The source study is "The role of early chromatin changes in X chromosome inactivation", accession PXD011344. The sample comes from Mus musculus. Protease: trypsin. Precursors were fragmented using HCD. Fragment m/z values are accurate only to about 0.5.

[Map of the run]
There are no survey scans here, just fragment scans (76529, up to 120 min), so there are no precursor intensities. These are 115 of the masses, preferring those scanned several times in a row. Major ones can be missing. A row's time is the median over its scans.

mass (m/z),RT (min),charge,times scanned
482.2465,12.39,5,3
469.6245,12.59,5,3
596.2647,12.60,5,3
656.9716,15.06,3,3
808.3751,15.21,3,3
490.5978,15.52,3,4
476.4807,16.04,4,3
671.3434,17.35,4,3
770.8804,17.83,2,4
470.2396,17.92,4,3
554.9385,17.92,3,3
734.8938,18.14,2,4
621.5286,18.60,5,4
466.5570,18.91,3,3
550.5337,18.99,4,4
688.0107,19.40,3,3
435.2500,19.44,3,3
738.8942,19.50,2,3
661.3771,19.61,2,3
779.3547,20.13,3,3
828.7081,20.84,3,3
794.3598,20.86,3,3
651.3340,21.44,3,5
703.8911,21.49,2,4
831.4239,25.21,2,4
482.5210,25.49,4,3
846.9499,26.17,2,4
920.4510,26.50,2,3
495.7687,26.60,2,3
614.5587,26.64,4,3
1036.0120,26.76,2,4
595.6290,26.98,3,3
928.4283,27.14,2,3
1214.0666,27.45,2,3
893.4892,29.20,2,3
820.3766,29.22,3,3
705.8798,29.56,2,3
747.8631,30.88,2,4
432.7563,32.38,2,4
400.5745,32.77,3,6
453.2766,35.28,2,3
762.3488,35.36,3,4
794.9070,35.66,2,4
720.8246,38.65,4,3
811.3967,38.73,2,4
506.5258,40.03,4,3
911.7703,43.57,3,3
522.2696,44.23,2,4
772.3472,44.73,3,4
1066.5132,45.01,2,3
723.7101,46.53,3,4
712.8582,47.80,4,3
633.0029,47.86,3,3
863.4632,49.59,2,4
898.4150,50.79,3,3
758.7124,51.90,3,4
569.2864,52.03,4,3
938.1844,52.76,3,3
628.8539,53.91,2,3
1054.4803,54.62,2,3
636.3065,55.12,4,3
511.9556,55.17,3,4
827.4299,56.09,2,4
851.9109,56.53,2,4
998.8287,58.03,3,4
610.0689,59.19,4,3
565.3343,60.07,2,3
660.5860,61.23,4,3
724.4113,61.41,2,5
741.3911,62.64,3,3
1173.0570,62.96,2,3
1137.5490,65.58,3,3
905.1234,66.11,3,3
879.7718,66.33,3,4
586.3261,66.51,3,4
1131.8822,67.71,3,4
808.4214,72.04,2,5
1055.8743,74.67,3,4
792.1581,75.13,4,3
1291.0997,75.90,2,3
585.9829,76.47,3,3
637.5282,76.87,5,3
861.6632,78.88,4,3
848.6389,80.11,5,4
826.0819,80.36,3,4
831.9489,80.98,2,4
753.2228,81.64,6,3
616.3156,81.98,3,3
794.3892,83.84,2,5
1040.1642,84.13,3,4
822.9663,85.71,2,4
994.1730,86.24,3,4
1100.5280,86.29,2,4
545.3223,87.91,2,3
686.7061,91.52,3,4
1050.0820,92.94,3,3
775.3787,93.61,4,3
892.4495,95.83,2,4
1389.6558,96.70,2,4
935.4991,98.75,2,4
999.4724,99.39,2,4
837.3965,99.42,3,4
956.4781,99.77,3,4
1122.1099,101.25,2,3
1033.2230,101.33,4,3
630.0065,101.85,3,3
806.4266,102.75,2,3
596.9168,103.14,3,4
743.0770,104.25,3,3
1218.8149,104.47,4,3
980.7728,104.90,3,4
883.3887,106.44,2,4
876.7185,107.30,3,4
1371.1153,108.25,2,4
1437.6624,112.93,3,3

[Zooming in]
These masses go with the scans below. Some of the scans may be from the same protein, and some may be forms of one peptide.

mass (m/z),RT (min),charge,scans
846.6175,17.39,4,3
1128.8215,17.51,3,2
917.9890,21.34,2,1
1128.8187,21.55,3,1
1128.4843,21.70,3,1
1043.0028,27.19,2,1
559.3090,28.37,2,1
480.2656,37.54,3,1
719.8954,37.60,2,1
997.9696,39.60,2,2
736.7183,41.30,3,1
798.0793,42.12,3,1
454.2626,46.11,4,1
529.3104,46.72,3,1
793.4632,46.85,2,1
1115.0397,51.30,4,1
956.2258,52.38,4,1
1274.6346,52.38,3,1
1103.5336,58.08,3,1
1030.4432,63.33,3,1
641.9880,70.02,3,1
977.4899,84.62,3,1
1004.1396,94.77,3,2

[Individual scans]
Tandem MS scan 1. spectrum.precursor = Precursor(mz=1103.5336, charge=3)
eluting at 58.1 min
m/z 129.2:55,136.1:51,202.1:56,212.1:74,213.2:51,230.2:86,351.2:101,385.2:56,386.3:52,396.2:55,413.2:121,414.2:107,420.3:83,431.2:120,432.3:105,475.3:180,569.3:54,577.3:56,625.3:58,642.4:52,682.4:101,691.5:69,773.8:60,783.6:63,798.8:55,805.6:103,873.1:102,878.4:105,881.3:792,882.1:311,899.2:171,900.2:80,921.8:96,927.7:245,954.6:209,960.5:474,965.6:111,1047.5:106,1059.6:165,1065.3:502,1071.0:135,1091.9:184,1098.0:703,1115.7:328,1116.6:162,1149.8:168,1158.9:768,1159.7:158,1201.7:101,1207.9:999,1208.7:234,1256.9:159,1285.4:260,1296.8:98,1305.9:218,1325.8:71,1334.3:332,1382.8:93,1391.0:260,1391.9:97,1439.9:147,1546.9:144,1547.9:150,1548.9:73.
Interpretation: QTSNPNGPVPQYQTTTRVGS[Phospho]PLTLTDAQTR
Assignment confidence: 0.65
Runners-up: QTSNPNGPVPQY[Phospho]QTTTRVGSPLTLTDAQTR [0.10]
From: Plakophilin-4 (Pkp4, Q68FH0), if the peptide is right
Interpreted peaks (top candidate): y4 475.3, y6 691.5, y10 1115.7, y16^2+ 899.2, y21^2+ 1207.9, y21^3+ 805.6, y23^2+ 1305.9, y24^2+ 1334.3, y26^2+ 1439.9, y26^3+ 960.5, b2 230.2, b4 431.2, y23-H2O^2+ 1296.8, y24-H3PO4^2+ 1285.4, b2-H2O 212.1, b4-H2O 413.2, b6-NH3 625.3, b7-NH3 682.4, b9-NH3 878.4, a2 202.1, y20^2+ or y21-H3PO4^2+ 1158.9, y23-H3PO4^2+ or y22^2+ 1256.9, y26-H3PO4^2+ or y25^2+ 1391.0, precursor-H3PO4^3+ 1071.0, immonium Y 136.1, y10 13C 1116.6

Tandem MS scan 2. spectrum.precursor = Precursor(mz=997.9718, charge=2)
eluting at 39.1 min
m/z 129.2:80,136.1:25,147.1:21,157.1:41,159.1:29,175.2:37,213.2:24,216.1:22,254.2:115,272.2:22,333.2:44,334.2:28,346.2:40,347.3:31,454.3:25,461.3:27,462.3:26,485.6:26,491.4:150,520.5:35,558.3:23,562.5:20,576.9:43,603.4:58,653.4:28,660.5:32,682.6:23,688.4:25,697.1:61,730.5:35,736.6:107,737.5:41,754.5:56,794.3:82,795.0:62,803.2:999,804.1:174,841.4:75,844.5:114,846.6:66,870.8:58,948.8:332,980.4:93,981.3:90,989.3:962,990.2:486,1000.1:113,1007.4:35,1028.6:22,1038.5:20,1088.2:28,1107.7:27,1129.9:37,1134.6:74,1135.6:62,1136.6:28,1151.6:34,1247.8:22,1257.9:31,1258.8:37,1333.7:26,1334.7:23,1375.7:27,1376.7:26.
Interpretation: RPSYRAEQYPGSPDSWV
Assignment confidence: 0.99
From: Plakophilin-4 (Pkp4, Q68FH0)
Interpreted peaks: y5 603.4, y8 844.5, y9 1007.4, b2 254.2, b5 660.5, b9 1151.6, b14^2+ 803.2, b9-NH3 1134.6, b12-NH3 1375.7, b13-H2O^2+ 736.6, a1 129.2, precursor-H2O^2+ 989.3, immonium Y 136.1, immonium W 159.1, b12-NH3 13C 1376.7

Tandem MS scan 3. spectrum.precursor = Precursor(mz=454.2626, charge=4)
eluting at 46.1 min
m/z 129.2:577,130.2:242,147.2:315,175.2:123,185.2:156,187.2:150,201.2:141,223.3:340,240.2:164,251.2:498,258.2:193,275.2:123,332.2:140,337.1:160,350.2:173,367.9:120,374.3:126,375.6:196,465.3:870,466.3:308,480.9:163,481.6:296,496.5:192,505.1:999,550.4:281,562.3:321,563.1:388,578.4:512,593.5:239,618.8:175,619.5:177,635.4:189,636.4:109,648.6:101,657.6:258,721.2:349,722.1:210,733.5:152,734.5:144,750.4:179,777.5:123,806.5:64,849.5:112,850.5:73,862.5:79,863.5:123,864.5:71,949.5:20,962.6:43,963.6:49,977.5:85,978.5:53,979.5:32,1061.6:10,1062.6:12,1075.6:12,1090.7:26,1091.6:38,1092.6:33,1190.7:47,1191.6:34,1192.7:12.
Interpretation: HLVDLLDHRVLEVQK
Assignment confidence: 0.99
From: Plakophilin-4 (Pkp4, Q68FH0)
Interpreted peaks: y1 147.2, y2 275.2, y3 374.3, y8^2+ 505.1, y9^2+ 562.3, y9^3+ 375.6, y10^2+ 618.8, b2 251.2, b3 350.2, b4 465.3, b5 578.4, b7 806.5, b12^2+ 721.2, y1-H2O 129.2, y2-NH3 258.2, b3-H2O 332.2, a2 223.3, b9^2+ or a5 550.4, b4 13C 466.3

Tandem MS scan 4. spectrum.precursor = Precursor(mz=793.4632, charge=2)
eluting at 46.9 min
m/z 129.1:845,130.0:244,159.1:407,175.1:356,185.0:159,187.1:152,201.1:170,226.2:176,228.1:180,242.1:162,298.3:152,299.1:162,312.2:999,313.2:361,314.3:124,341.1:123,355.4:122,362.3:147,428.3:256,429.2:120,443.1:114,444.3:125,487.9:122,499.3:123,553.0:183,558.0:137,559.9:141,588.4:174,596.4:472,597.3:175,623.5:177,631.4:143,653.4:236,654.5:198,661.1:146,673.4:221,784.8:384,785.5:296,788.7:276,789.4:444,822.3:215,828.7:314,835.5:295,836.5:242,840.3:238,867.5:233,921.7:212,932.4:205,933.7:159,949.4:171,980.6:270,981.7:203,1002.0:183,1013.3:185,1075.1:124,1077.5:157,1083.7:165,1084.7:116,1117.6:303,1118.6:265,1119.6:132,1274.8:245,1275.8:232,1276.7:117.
Interpretation: LGGIKHLVDLLDHR
Assignment confidence: 0.99
From: Plakophilin-4 (Pkp4, Q68FH0)
Interpreted peaks: y1 175.1, y2 312.2, y5 653.4, y7 867.5, y8 980.6, y9 1117.6, y10^2+ 623.5, b3 228.1, b4 341.1, b9 933.7, b12 1274.8, b6-H2O 588.4, precursor-H2O^2+ 784.8, y8 13C 981.7, y9 13C 1118.6, b12 13C 1275.8

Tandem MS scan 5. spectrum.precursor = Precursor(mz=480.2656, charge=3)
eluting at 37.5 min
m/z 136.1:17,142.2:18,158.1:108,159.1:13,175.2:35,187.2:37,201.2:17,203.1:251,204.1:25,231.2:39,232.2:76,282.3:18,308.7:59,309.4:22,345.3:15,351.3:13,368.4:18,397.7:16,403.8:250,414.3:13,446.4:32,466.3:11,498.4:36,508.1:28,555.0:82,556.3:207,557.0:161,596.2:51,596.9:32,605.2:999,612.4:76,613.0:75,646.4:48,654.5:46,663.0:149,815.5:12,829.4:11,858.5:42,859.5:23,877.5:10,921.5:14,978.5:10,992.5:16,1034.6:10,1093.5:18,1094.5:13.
Interpretation: MVPPRPDSLTGLR
Assignment confidence: 0.99
From: Plakophilin-4 (Pkp4, Q68FH0)
Interpreted peaks: y1 175.2, y4 446.4, y6 646.4, y8 858.5, y9^2+ 508.1, y10^2+ 556.3, y11^2+ 605.2, y11^3+ 403.8, y12^2+ 654.5, b2 231.2, y1-NH3 158.1, a2 203.1, y8 13C 859.5

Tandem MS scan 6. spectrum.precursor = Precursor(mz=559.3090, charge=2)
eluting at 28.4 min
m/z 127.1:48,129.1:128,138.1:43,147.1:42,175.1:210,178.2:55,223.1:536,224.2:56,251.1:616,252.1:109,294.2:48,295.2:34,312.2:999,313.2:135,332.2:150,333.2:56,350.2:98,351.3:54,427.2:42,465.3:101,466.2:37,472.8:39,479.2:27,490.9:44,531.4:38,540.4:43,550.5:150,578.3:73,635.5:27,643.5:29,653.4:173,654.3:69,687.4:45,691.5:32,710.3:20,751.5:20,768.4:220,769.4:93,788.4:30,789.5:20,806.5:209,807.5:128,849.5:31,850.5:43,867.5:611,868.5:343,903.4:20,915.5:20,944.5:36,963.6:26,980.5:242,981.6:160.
Against scan 4, this peptide measures about 468.31 Da lighter. Shared peaks include scan 4's y1, y2, y5, y7 and y8. Moved by the same mass: that scan's b9 to 465.3 (b4 here), b12 to 806.5 (b7 here).
Interpretation: HLVDLLDHR
Assignment confidence: 0.99
From: Plakophilin-4 (Pkp4, Q68FH0)
Interpreted peaks: y1 175.1, y2 312.2, y3 427.2, y4 540.4, y5 653.4, y6 768.4, y7 867.5, y8 980.5, y8^2+ 490.9, b2 251.1, b3 350.2, b4 465.3, b5 578.3, b6 691.5, b7 806.5, y2-H2O 294.2, y5-H2O 635.5, y7-H2O 849.5, y7-NH3 850.5, y8-NH3 963.6, b3-H2O 332.2, b7-H2O 788.4, a2 223.1, a8 915.5, precursor-H2O^2+ 550.5, b4 13C 466.2, y5 13C 654.3, y6 13C 769.4, b7-H2O 13C 789.5, b7 13C 807.5, y7 13C 868.5, y8 13C 981.6

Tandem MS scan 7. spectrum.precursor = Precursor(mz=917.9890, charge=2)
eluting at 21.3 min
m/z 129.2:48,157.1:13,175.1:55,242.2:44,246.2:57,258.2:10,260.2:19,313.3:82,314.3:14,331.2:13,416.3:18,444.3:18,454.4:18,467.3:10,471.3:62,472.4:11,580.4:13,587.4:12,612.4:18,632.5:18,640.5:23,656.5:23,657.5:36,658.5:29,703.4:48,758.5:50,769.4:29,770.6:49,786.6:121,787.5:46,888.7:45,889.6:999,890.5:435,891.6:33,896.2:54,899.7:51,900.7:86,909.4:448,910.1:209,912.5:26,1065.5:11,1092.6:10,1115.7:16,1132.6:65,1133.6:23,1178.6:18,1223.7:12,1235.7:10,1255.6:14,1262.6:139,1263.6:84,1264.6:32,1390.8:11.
Interpretation: no confident match

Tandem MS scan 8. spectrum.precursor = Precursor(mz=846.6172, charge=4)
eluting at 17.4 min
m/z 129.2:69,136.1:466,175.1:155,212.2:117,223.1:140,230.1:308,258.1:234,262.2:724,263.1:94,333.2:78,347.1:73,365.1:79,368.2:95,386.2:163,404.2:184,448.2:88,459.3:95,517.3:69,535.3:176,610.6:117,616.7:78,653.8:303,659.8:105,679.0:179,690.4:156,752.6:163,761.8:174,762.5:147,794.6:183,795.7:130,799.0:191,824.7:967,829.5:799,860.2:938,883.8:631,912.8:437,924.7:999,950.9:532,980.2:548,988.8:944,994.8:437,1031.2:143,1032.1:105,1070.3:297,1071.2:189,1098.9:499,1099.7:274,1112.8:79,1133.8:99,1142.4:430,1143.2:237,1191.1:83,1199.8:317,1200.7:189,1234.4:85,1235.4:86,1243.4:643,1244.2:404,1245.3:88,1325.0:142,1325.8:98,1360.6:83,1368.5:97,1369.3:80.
Interpretation: SSTQMNSYSDSGYQEAGSFHNSQTVNKADSR
Assignment confidence: 0.99
From: Plakophilin-4 (Pkp4, Q68FH0)
Interpreted peaks: y2 262.2, y4 448.2, y6 690.4, y11^2+ 610.6, y12^2+ 679.0, y13^2+ 752.6, y15^2+ 824.7, y16^2+ 860.2, y17^2+ 924.7, y17^3+ 616.7, y18^2+ 988.8, y19^2+ 1070.3, y20^2+ 1098.9, y21^2+ 1142.4, y21^3+ 761.8, y22^2+ 1199.8, y23^2+ 1243.4, y23^3+ 829.5, y24^2+ 1325.0, y24^3+ 883.8, y25^2+ 1368.5, y25^3+ 912.8, y26^3+ 950.9, b4 404.2, b5 535.3, b3-H2O 258.1, b4-H2O 386.2, b5-H2O 517.3, y1 or b2 175.1, immonium Y 136.1

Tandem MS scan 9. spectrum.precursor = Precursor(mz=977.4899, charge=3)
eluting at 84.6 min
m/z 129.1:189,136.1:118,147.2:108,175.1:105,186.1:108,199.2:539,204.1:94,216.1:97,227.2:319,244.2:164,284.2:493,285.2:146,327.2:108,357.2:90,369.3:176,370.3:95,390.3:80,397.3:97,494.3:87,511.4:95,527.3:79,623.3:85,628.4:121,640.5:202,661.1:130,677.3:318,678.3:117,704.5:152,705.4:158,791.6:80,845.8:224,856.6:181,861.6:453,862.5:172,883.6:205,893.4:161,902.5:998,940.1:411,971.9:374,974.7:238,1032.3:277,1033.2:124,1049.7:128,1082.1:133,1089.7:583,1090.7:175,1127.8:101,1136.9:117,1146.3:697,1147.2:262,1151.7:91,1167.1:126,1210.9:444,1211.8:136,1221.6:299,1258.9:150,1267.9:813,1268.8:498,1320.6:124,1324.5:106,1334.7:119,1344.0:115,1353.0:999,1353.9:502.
Interpretation: LLGLNELDDLLGKESPSKDSEPSCWGK
Assignment confidence: 0.99
From: Plakophilin-4 (Pkp4, Q68FH0)
Interpreted peaks: y1 147.2, y2 204.1, y3 390.3, y6 677.3, y8 893.4, y12 1320.6, y12^2+ 661.1, y13^2+ 704.5, y16^2+ 861.6, y18^2+ 974.7, y19^2+ 1032.3, y20^2+ 1089.7, y21^2+ 1146.3, y22^2+ 1210.9, y23^2+ 1267.9, y24^2+ 1324.5, y25^2+ 1353.0, y25^3+ 902.5, y26^3+ 940.1, b2 227.2, b3 284.2, b4 397.3, b5 511.4, b6 640.5, b21^2+ 1127.8, y1-H2O 129.1, y2-H2O 186.1, b5-NH3 494.3, b6-NH3 623.3, b22-H2O^2+ 1167.1, a2 199.2, a4 369.3, precursor-H2O^3+ 971.9, y6 13C 678.3

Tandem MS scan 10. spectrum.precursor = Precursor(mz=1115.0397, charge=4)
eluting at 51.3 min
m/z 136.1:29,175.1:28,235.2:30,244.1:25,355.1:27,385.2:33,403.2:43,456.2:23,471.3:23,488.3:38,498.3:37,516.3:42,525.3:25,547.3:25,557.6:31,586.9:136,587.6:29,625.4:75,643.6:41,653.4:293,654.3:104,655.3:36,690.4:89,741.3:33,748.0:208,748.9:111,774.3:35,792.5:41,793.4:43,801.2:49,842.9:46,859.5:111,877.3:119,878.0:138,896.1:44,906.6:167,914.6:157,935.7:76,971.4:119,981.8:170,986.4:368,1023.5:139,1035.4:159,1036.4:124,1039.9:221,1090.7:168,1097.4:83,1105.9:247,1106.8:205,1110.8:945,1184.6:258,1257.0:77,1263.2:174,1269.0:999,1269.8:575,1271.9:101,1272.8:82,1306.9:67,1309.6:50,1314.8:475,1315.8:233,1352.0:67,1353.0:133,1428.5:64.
Interpretation: VSDTIHPNNYLIRTEPEQGTLYSPEQTSLHESEGSLGNSR via the M+1 peak
Assignment confidence: 0.80
From: Plakophilin-4 (Pkp4, Q68FH0), if the peptide is right
Interpreted peaks: y1 175.1, y7 690.4, y9 906.6, y10 1035.4, y11^2+ 586.9, y12^2+ 643.6, y17^2+ 914.6, y19^2+ 1039.9, y30^3+ 1105.9, y34^3+ 1269.0, b4 403.2, b5 516.3, b6 653.4, b22^2+ 1271.9, b25^2+ 1428.5, b31^3+ 1184.6, y2-H2O 244.1, b4-H2O 385.2, b5-H2O 498.3, a5 488.3, a6 625.4, b23^3+ or b15^2+ 877.3, immonium Y 136.1, b6 13C 654.3, y10 13C 1036.4

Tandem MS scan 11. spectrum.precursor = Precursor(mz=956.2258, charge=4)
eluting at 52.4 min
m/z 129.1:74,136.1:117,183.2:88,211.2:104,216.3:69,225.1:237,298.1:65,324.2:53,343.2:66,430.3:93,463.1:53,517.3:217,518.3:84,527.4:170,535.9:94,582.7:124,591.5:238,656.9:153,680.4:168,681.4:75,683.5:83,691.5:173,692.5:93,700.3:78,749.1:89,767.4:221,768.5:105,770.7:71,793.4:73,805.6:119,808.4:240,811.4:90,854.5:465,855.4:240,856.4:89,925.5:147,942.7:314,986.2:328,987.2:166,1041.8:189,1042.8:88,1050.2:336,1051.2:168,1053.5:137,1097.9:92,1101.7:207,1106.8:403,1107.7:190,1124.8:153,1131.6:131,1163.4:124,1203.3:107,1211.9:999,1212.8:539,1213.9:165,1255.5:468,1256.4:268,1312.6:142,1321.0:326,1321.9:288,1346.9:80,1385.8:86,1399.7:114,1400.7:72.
Interpretation: SHPSLSTTNQQMSPIIQSGSSKPSPIYISSYSSPAR via the M+1 peak
Assignment confidence: 0.55
Runners-up: SHPSLSTTNQQMSPIIQ[Deamidated]SGSSKPSPIYISSYSSPAR [0.30]
From: a variant or close relative of Plakophilin-4 (Pkp4, Q68FH0)
Interpreted peaks (top candidate): y3 343.2, y4 430.3, y5 517.3, y6 680.4, y7 767.4, y8 854.5, y18^2+ 942.7, y19^2+ 986.2, y20^2+ 1050.2, y21^2+ 1106.8, y22^2+ 1163.4, y23^2+ 1211.9, y23^3+ 808.4, y24^2+ 1255.5, y25^2+ 1321.0, b2 225.1, b8 811.4, b9 925.5, b9^2+ 463.1, b10 1053.5, b10^2+ 527.4, b11^2+ 591.5, b12 1312.6, b12^2+ 656.9, b13 1399.7, b14^2+ 749.1, b15^2+ 805.6, b32^3+ 1131.6, b8-H2O 793.4, immonium Y 136.1, y5 13C 518.3, y6 13C 681.4, y7 13C 768.5, y8 13C 855.4, b13 13C 1400.7

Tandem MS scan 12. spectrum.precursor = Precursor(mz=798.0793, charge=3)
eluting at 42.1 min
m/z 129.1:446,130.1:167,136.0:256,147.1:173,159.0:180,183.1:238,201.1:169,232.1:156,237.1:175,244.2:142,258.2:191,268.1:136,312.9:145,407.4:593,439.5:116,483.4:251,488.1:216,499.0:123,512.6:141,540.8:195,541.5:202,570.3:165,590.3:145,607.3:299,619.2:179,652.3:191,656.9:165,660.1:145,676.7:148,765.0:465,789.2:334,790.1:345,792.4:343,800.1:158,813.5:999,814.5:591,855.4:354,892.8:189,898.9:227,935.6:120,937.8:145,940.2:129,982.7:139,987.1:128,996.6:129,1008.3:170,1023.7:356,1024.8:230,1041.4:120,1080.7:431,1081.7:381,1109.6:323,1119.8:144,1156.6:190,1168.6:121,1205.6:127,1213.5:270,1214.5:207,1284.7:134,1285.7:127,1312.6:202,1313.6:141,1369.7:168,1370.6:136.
Interpretation: RTPQEDQWDGVGPIPGLSKSPK
Assignment confidence: 0.99
From: Plakophilin-4 (Pkp4, Q68FH0)
Interpreted peaks: y1 147.1, y2 244.2, y8 813.5, y8^2+ 407.4, y10 1023.7, y11 1080.7, y11^2+ 540.8, y12^2+ 590.3, y13^2+ 619.2, y14^2+ 676.7, b2 258.2, b4 483.4, b7 855.4, b8 1041.4, b9 1156.6, b10 1213.5, b10^2+ 607.3, b11 1312.6, b11^2+ 656.9, b12 1369.7, b14^2+ 790.1, y21-H2O^2+ 1109.6, a1 or y1-H2O 129.1, precursor-H2O^3+ 792.4, immonium W 159.0, y8 13C 814.5, y10 13C 1024.8, b10 13C 1214.5, b11 13C 1313.6, b12 13C 1370.6

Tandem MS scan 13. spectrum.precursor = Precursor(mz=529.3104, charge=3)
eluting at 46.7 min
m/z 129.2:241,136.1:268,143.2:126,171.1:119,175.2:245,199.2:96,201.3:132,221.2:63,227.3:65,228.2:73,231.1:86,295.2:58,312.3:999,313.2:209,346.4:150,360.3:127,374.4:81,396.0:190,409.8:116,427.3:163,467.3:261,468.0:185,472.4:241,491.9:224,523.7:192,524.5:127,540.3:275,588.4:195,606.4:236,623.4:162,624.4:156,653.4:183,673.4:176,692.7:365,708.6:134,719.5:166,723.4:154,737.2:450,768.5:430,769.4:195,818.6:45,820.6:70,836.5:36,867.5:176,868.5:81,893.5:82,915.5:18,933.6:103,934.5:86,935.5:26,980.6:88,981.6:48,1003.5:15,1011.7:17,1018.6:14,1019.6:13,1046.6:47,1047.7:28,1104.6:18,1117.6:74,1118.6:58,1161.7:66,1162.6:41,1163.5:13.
The same neutral mass as scan 4, in a different charge state and at about the same time. The peaks in common include scan 4's b9, y1, y2, y5, y7, y8, y9 and y10^2+.
Interpretation: LGGIKHLVDLLDHR
Assignment confidence: 0.99
From: Plakophilin-4 (Pkp4, Q68FH0)
Interpreted peaks: y1 175.2, y2 312.3, y3 427.3, y4 540.3, y5 653.4, y6 768.5, y7 867.5, y8 980.6, y9 1117.6, y10^2+ 623.4, y12^2+ 708.6, y13^2+ 737.2, y13^3+ 491.9, b2 171.1, b3 228.2, b6 606.4, b7 719.5, b7^2+ 360.3, b8 818.6, b8^2+ 409.8, b9 933.6, b9^2+ 467.3, b10 1046.6, y2-NH3 295.2, b6-H2O 588.4, a2 143.2, y6 13C 769.4, y7 13C 868.5, y8 13C 981.6, b10 13C 1047.7, y9 13C 1118.6

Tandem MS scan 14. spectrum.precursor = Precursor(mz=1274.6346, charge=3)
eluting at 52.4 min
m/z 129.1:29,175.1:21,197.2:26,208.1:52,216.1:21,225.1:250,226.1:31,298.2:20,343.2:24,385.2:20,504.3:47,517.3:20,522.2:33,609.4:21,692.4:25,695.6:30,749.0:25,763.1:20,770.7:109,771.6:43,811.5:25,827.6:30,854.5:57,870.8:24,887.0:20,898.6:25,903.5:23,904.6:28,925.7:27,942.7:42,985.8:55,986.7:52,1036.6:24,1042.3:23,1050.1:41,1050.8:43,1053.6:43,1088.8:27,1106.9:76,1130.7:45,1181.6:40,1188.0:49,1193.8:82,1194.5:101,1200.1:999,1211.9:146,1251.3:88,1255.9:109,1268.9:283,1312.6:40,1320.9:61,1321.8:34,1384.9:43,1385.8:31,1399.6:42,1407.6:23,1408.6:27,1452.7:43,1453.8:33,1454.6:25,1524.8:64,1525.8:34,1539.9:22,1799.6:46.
Interpretation: SHPSLSTTNQQMSPIIQSGSSKPSPIYISSYSSPAR via the M+1 peak
Assignment confidence: 0.90
From: a variant or close relative of Plakophilin-4 (Pkp4, Q68FH0)
Interpreted peaks: y1 175.1, y3 343.2, y5 517.3, y8 854.5, y10 1130.7, y14 1524.8, y18^2+ 942.7, y20^2+ 1050.1, y21^2+ 1106.9, y23^2+ 1211.9, y25^2+ 1320.9, y26^2+ 1384.9, b2 225.1, b5 522.2, b6 609.4, b8 811.5, b10 1053.6, b11 1181.6, b12 1312.6, b13 1399.6, b14^2+ 749.0, y34-H2O^3+ 1193.8, b5-H2O 504.3, b7-H2O 692.4, a2 197.2, y14 13C 1525.8

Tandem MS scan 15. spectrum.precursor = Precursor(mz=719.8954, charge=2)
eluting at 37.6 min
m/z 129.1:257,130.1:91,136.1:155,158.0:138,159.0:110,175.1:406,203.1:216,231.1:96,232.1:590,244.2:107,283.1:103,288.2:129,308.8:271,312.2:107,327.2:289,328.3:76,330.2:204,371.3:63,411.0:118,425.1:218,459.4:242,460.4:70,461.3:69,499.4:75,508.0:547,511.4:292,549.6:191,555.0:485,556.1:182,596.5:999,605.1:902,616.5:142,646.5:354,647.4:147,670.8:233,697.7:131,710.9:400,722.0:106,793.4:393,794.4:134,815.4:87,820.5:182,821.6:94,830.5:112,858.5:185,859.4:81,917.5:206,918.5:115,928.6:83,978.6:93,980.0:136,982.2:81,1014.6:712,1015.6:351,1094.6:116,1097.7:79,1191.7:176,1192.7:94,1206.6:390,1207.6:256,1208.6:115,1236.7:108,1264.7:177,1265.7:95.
The same neutral mass as scan 5, at another charge and at about the same time. Shared peaks include scan 5's b2, y1, y6, y8, y9^2+ and y11^2+.
Interpretation: MVPPRPDSLTGLR
Assignment confidence: 0.99
From: Plakophilin-4 (Pkp4, Q68FH0)
Interpreted peaks: y1 175.1, y2 288.2, y6 646.5, y8 858.5, y9 1014.6, y9^2+ 508.0, y11^2+ 605.1, b2 231.1, b4 425.1, b7 793.4, b10 1094.6, b12 1264.7, y1-NH3 158.0, y3-H2O 327.2, y11-NH3 1191.7, a2 203.1, a12 1236.7, precursor-H2O^2+ 710.9, y6 13C 647.4, b7 13C 794.4, y8 13C 859.4, y9 13C 1015.6, y11-NH3 13C 1192.7, b12 13C 1265.7

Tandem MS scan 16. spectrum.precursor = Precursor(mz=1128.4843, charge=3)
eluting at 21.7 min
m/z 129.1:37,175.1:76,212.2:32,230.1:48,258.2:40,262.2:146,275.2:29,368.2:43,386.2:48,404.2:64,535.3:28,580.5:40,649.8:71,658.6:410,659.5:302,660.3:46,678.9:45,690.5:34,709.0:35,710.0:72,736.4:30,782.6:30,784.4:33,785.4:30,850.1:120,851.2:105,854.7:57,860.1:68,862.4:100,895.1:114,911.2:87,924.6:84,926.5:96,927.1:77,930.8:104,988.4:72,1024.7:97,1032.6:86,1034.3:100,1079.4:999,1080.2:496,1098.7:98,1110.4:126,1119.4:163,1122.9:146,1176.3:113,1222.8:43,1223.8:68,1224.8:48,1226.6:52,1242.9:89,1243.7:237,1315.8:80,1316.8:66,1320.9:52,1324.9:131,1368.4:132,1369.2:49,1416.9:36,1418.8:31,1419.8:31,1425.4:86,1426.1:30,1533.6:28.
Same neutral mass as scan 8, in a different charge state, but 4 min later. Recurring here: that scan's y2, y6, y12^2+, y17^2+, y20^2+, y23^2+, y24^2+ and y25^2+.
Interpretation: SSTQMNSYSDSGYQEAGSFHNSQTVNKADSR
Assignment confidence: 0.90
From: Plakophilin-4 (Pkp4, Q68FH0)
Interpreted peaks: y2 262.2, y6 690.5, y12^2+ 678.9, y17^2+ 924.6, y20^2+ 1098.7, y23^2+ 1242.9, y24^2+ 1324.9, y25^2+ 1368.4, y26^2+ 1425.4, b4 404.2, b5 535.3, b7 736.4, b3-H2O 258.2, b4-H2O 386.2, precursor-H2O^3+ 1122.9

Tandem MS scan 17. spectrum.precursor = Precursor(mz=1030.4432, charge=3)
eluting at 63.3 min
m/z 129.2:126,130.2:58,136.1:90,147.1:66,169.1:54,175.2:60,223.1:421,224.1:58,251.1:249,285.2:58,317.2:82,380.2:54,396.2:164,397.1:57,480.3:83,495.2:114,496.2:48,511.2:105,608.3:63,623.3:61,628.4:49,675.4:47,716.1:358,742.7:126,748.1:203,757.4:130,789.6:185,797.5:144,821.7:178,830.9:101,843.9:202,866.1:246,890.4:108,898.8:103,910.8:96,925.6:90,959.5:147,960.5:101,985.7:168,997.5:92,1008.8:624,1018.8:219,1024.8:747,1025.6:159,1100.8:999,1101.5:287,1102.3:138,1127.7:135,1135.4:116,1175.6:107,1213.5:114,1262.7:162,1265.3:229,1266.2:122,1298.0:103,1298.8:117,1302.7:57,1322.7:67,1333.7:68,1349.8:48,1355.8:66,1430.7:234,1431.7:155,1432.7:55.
Interpretation: SYEDPYC[Dioxidation]DDRVHFPASTDYSTQYGLK
Assignment confidence: 0.85
From: Plakophilin-4 (Pkp4, Q68FH0)
Interpreted peaks: y1 147.1, y3 317.2, y4 480.3, y5 608.3, y8 959.5, y10 1175.6, y11 1262.7, y12 1333.7, y13 1430.7, y13^2+ 716.1, y14^2+ 789.6, y17^2+ 985.7, y19^2+ 1100.8, y22^2+ 1298.0, y22^3+ 866.1, y23^2+ 1355.8, b2 251.1, b3 380.2, b4 495.2, b7 890.4, b17^2+ 1008.8, y1-H2O 129.2, b9-H2O 1102.3, a2 223.1, precursor-H2O^3+ 1024.8, immonium Y 136.1, b4 13C 496.2, y8 13C 960.5, y13 13C 1431.7

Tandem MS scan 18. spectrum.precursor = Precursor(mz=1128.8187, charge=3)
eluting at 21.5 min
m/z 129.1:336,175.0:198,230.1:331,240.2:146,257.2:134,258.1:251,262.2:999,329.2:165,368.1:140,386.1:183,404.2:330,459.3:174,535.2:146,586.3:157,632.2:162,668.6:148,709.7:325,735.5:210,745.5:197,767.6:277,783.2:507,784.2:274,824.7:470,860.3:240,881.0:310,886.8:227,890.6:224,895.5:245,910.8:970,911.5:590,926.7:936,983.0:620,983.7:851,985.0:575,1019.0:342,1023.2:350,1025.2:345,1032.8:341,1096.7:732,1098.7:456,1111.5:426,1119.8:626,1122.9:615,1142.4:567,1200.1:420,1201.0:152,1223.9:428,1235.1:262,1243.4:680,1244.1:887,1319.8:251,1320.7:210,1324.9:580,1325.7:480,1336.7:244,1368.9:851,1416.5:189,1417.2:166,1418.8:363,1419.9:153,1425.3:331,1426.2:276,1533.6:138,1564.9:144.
Interpretation: SSTQMNSYSDSGYQEAGSFHN[Deamidated]SQTVNKADSR
Assignment confidence: 0.35
Runners-up: SSTQMNSYSDSGYQEAGSFHNSQ[Deamidated]TVNKADSR [0.30]; SSTQMNSYSDSGYQ[Deamidated]EAGSFHNSQTVNKADSR [0.10]
From: Plakophilin-4 (Pkp4, Q68FH0), if the peptide is right
Interpreted peaks (top candidate): y2 262.2, y8 890.6, y15^2+ 824.7, y21^2+ 1142.4, y22^2+ 1200.1, y23^2+ 1243.4, y24^2+ 1324.9, y25^2+ 1368.9, b4 404.2, b5 535.2, b3-H2O 258.1, b4-H2O 386.1, b6-NH3 632.2, b2 or y1 175.0, y16^2+ or b16-H2O^2+ 860.3, precursor-H2O^3+ 1122.9

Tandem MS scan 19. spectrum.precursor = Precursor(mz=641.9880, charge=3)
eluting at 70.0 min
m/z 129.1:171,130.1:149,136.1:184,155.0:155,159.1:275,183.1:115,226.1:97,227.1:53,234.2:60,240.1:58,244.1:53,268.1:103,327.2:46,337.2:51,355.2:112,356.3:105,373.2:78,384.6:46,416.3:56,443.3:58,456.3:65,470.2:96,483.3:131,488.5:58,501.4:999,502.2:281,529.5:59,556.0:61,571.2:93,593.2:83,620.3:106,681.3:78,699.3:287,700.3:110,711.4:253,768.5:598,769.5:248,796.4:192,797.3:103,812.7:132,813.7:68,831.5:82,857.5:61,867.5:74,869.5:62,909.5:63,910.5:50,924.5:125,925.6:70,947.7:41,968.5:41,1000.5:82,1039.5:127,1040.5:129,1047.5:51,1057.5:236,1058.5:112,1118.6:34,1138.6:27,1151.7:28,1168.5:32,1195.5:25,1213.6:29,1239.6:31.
Interpretation: TPQEDQWDGVGPIPGLSK
Assignment confidence: 0.99
From: Plakophilin-4 (Pkp4, Q68FH0)
Interpreted peaks: y2 234.2, y5 501.4, y7 711.4, y8 768.5, y9 867.5, y10 924.5, y11 1039.5, b3 327.2, b4 456.3, b5 571.2, b6 699.3, b8 1000.5, b9 1057.5, b11 1213.6, y1-H2O 129.1, y5-H2O 483.3, b6-H2O 681.3, b11-H2O 1195.5, immonium W 159.1, y5 13C 502.2, b6 13C 700.3, y8 13C 769.5, y10 13C 925.6, b9 13C 1058.5

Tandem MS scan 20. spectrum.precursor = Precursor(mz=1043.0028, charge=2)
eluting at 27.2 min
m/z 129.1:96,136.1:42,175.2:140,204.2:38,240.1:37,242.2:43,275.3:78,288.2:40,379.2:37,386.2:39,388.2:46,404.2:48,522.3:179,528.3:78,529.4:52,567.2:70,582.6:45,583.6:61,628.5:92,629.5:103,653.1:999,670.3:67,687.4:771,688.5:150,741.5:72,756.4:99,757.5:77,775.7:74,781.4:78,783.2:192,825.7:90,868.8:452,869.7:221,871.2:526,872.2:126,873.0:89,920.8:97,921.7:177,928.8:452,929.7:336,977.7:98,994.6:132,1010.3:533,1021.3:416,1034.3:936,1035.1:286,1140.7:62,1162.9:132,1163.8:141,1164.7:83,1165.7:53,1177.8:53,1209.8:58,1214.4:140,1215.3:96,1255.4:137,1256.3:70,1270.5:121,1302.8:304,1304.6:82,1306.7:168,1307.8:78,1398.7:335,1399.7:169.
Interpretation: STTNYVDFYSTKRPSYR
Assignment confidence: 0.90
From: Plakophilin-4 (Pkp4, Q68FH0)
Interpreted peaks: y1 175.2, y4 522.3, y8 994.6, y10 1304.6, y10^2+ 653.1, b4 404.2, b5 567.2, b7 781.4, y9-NH3 1140.7, b4-H2O 386.2, precursor-H2O^2+ 1034.3, immonium Y 136.1

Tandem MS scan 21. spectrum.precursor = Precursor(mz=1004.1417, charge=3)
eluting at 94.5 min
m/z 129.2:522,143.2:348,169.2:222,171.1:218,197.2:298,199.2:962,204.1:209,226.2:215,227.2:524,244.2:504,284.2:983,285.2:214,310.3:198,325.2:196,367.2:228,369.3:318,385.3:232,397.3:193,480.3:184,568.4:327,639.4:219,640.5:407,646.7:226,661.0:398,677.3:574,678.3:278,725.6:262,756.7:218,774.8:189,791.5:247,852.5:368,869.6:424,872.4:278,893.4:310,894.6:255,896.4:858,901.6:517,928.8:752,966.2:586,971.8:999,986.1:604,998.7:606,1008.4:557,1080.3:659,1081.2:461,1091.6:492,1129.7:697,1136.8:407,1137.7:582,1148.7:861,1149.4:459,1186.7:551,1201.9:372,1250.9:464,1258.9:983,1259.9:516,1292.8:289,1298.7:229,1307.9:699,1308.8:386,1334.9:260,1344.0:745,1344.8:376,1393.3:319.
Compared with scan 9, this peptide measures about 79.96 Da heavier. The peaks in common include scan 9's b2, b3, b4, b6, y2, y6, y8 and y12^2+. Moved by the same mass, divided by the ion's charge: scan 9's y16^2+ to 901.6, y20^2+ to 1129.7, y22^2+ to 1250.9, y23^2+ to 1307.9.
Interpretation: LLGLNELDDLLGKES[Phospho]PSKDSEPSCWGK
Assignment confidence: 0.80
Runners-up: LLGLNELDDLLGKESPS[Phospho]KDSEPSCWGK [0.05]
From: Plakophilin-4 (Pkp4, Q68FH0)
Interpreted peaks (top candidate): y2 204.1, y6 677.3, y8 893.4, y9 1008.4, y12^2+ 661.0, y16^2+ 901.6, y17^3+ 639.4, y20^2+ 1129.7, y21^3+ 791.5, y22^2+ 1250.9, y23^2+ 1307.9, y23^3+ 872.4, b2 227.2, b3 284.2, b4 397.3, b6 640.5, y1-H2O 129.2, y16-H3PO4^2+ 852.5, y23-H2O^2+ 1298.7, a2 199.2, a7 725.6, y25^3+ or b17-H2O^2+ 928.8, precursor-H3PO4^3+ 971.8, y6 13C 678.3

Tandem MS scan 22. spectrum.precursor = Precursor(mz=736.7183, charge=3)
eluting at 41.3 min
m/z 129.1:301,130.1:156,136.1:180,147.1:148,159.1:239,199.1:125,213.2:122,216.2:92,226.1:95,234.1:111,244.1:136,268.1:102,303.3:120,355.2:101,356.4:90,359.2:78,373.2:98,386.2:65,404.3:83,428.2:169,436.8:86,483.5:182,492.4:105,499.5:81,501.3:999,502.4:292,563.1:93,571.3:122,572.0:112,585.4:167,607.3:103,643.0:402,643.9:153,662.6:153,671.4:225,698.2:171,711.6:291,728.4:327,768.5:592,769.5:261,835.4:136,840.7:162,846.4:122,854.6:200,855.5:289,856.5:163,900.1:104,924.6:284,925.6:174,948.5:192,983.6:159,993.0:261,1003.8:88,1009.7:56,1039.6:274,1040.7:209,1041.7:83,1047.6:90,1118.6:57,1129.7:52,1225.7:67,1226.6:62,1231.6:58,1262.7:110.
Against scan 19, this peptide measures about 284.19 Da heavier. The peaks in common include that scan's y2, y5, y7, y8, y10 and y11. Moved by the same mass: scan 19's b5 to 855.5 (b7 here), b6 to 983.6 (b8 here).
Interpretation: KRTPQEDQWDGVGPIPGLSK
Assignment confidence: 0.99
From: Plakophilin-4 (Pkp4, Q68FH0)
Interpreted peaks: y1 147.1, y2 234.1, y4 404.3, y5 501.3, y7 711.6, y8 768.5, y10 924.6, y11 1039.6, y12 1225.7, b7 855.5, b7^2+ 428.2, b8 983.6, b8^2+ 492.4, b9^2+ 585.4, b10^2+ 643.0, b11^2+ 671.4, y1-H2O 129.1, y2-H2O 216.2, b11-H2O^2+ 662.6, b15^2+ or y16-H2O^2+ 854.6, immonium W 159.1, y5 13C 502.4, y8 13C 769.5, b7 13C 856.5, y10 13C 925.6, y12 13C 1226.6

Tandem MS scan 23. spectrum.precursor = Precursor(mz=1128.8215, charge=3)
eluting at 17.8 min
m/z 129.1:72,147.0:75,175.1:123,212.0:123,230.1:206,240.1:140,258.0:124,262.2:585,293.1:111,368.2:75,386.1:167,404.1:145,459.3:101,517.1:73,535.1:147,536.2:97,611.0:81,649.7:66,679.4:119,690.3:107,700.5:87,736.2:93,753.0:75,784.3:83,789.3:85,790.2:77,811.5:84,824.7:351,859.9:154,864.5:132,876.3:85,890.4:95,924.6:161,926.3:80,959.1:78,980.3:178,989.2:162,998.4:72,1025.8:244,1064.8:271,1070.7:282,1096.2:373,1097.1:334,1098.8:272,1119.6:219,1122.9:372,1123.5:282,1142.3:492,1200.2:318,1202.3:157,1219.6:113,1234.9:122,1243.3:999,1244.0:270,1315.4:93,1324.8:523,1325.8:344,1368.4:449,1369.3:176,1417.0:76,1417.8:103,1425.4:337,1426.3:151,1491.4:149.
Interpretation: SSTQMNSYSDSGYQEAGSFHNSQTVNKADSR via the M+1 peak
Assignment confidence: 0.40
Runners-up: SSTQMNSYSDSGYQ[Deamidated]EAGSFHNSQTVNKADSR [0.35]; SSTQMNSYSDSGYQEAGSFHN[Deamidated]SQTVNKADSR [0.05]; SSTQMNSYSDSGYQEAGSFHNSQ[Deamidated]TVNKADSR [0.05]
From: Plakophilin-4 (Pkp4, Q68FH0)
Interpreted peaks (top candidate): y2 262.2, y6 690.3, y7 789.3, y8 890.4, y11 1219.6, y15^2+ 824.7, y17^2+ 924.6, y20^2+ 1098.8, y21^2+ 1142.3, y23^2+ 1243.3, y24^2+ 1324.8, y25^2+ 1368.4, y26^2+ 1425.4, b4 404.1, b5 535.1, b7 736.2, b3-H2O 258.0, b4-H2O 386.1, b5-H2O 517.1, a2 147.0, y1 or b2 175.1, y16^2+ or b16-H2O^2+ 859.9, precursor-H2O^3+ 1122.9

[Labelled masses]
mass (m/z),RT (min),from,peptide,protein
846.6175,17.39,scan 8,SSTQMNSYSDSGYQEAGSFHNSQTVNKADSR,Pkp4
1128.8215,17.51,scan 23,SSTQMNSYSDSGYQEAGSFHNSQTVNKADSR via the M+1 peak (modification uncertain),Pkp4
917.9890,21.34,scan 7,not assigned,-
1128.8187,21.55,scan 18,SSTQMNSYSDSGYQEAGSFHN[Deamidated]SQTVNKADSR (only a guess),"Pkp4, if the peptide is right"
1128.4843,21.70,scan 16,SSTQMNSYSDSGYQEAGSFHNSQTVNKADSR,Pkp4
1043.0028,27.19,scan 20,STTNYVDFYSTKRPSYR,Pkp4
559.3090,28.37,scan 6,HLVDLLDHR,Pkp4
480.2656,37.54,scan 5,MVPPRPDSLTGLR,Pkp4
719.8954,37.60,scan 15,MVPPRPDSLTGLR,Pkp4
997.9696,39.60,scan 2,RPSYRAEQYPGSPDSWV,Pkp4
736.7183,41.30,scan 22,KRTPQEDQWDGVGPIPGLSK,Pkp4
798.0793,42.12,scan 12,RTPQEDQWDGVGPIPGLSKSPK,Pkp4
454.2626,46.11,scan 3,HLVDLLDHRVLEVQK,Pkp4
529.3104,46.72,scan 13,LGGIKHLVDLLDHR,Pkp4
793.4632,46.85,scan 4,LGGIKHLVDLLDHR,Pkp4
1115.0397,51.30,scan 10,VSDTIHPNNYLIRTEPEQGTLYSPEQTSLHESEGSLGNSR via the M+1 peak (uncertain),"Pkp4, if the peptide is right"
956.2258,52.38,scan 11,SHPSLSTTNQQMSPIIQSGSSKPSPIYISSYSSPAR via the M+1 peak (modification uncertain),a variant or close relative of Pkp4
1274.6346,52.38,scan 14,SHPSLSTTNQQMSPIIQSGSSKPSPIYISSYSSPAR via the M+1 peak,a variant or close relative of Pkp4
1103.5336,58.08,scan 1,QTSNPNGPVPQYQTTTRVGS[Phospho]PLTLTDAQTR (uncertain),"Pkp4, if the peptide is right"
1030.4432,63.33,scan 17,SYEDPYC[Dioxidation]DDRVHFPASTDYSTQYGLK,Pkp4
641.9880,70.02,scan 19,TPQEDQWDGVGPIPGLSK,Pkp4
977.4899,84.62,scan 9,LLGLNELDDLLGKESPSKDSEPSCWGK,Pkp4
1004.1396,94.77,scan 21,LLGLNELDDLLGKES[Phospho]PSKDSEPSCWGK (site uncertain),Pkp4

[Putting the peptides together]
- Scans 2, 3, 4, 5, 6, 8, 9, 11, 12, 13, 14, 15, 16, 17, 19, 20, 21, 22 and 23: 13 peptides of Plakophilin-4 (Pkp4, Q68FH0) or of its close relatives. Scans 1, 10 and 18 may belong here too.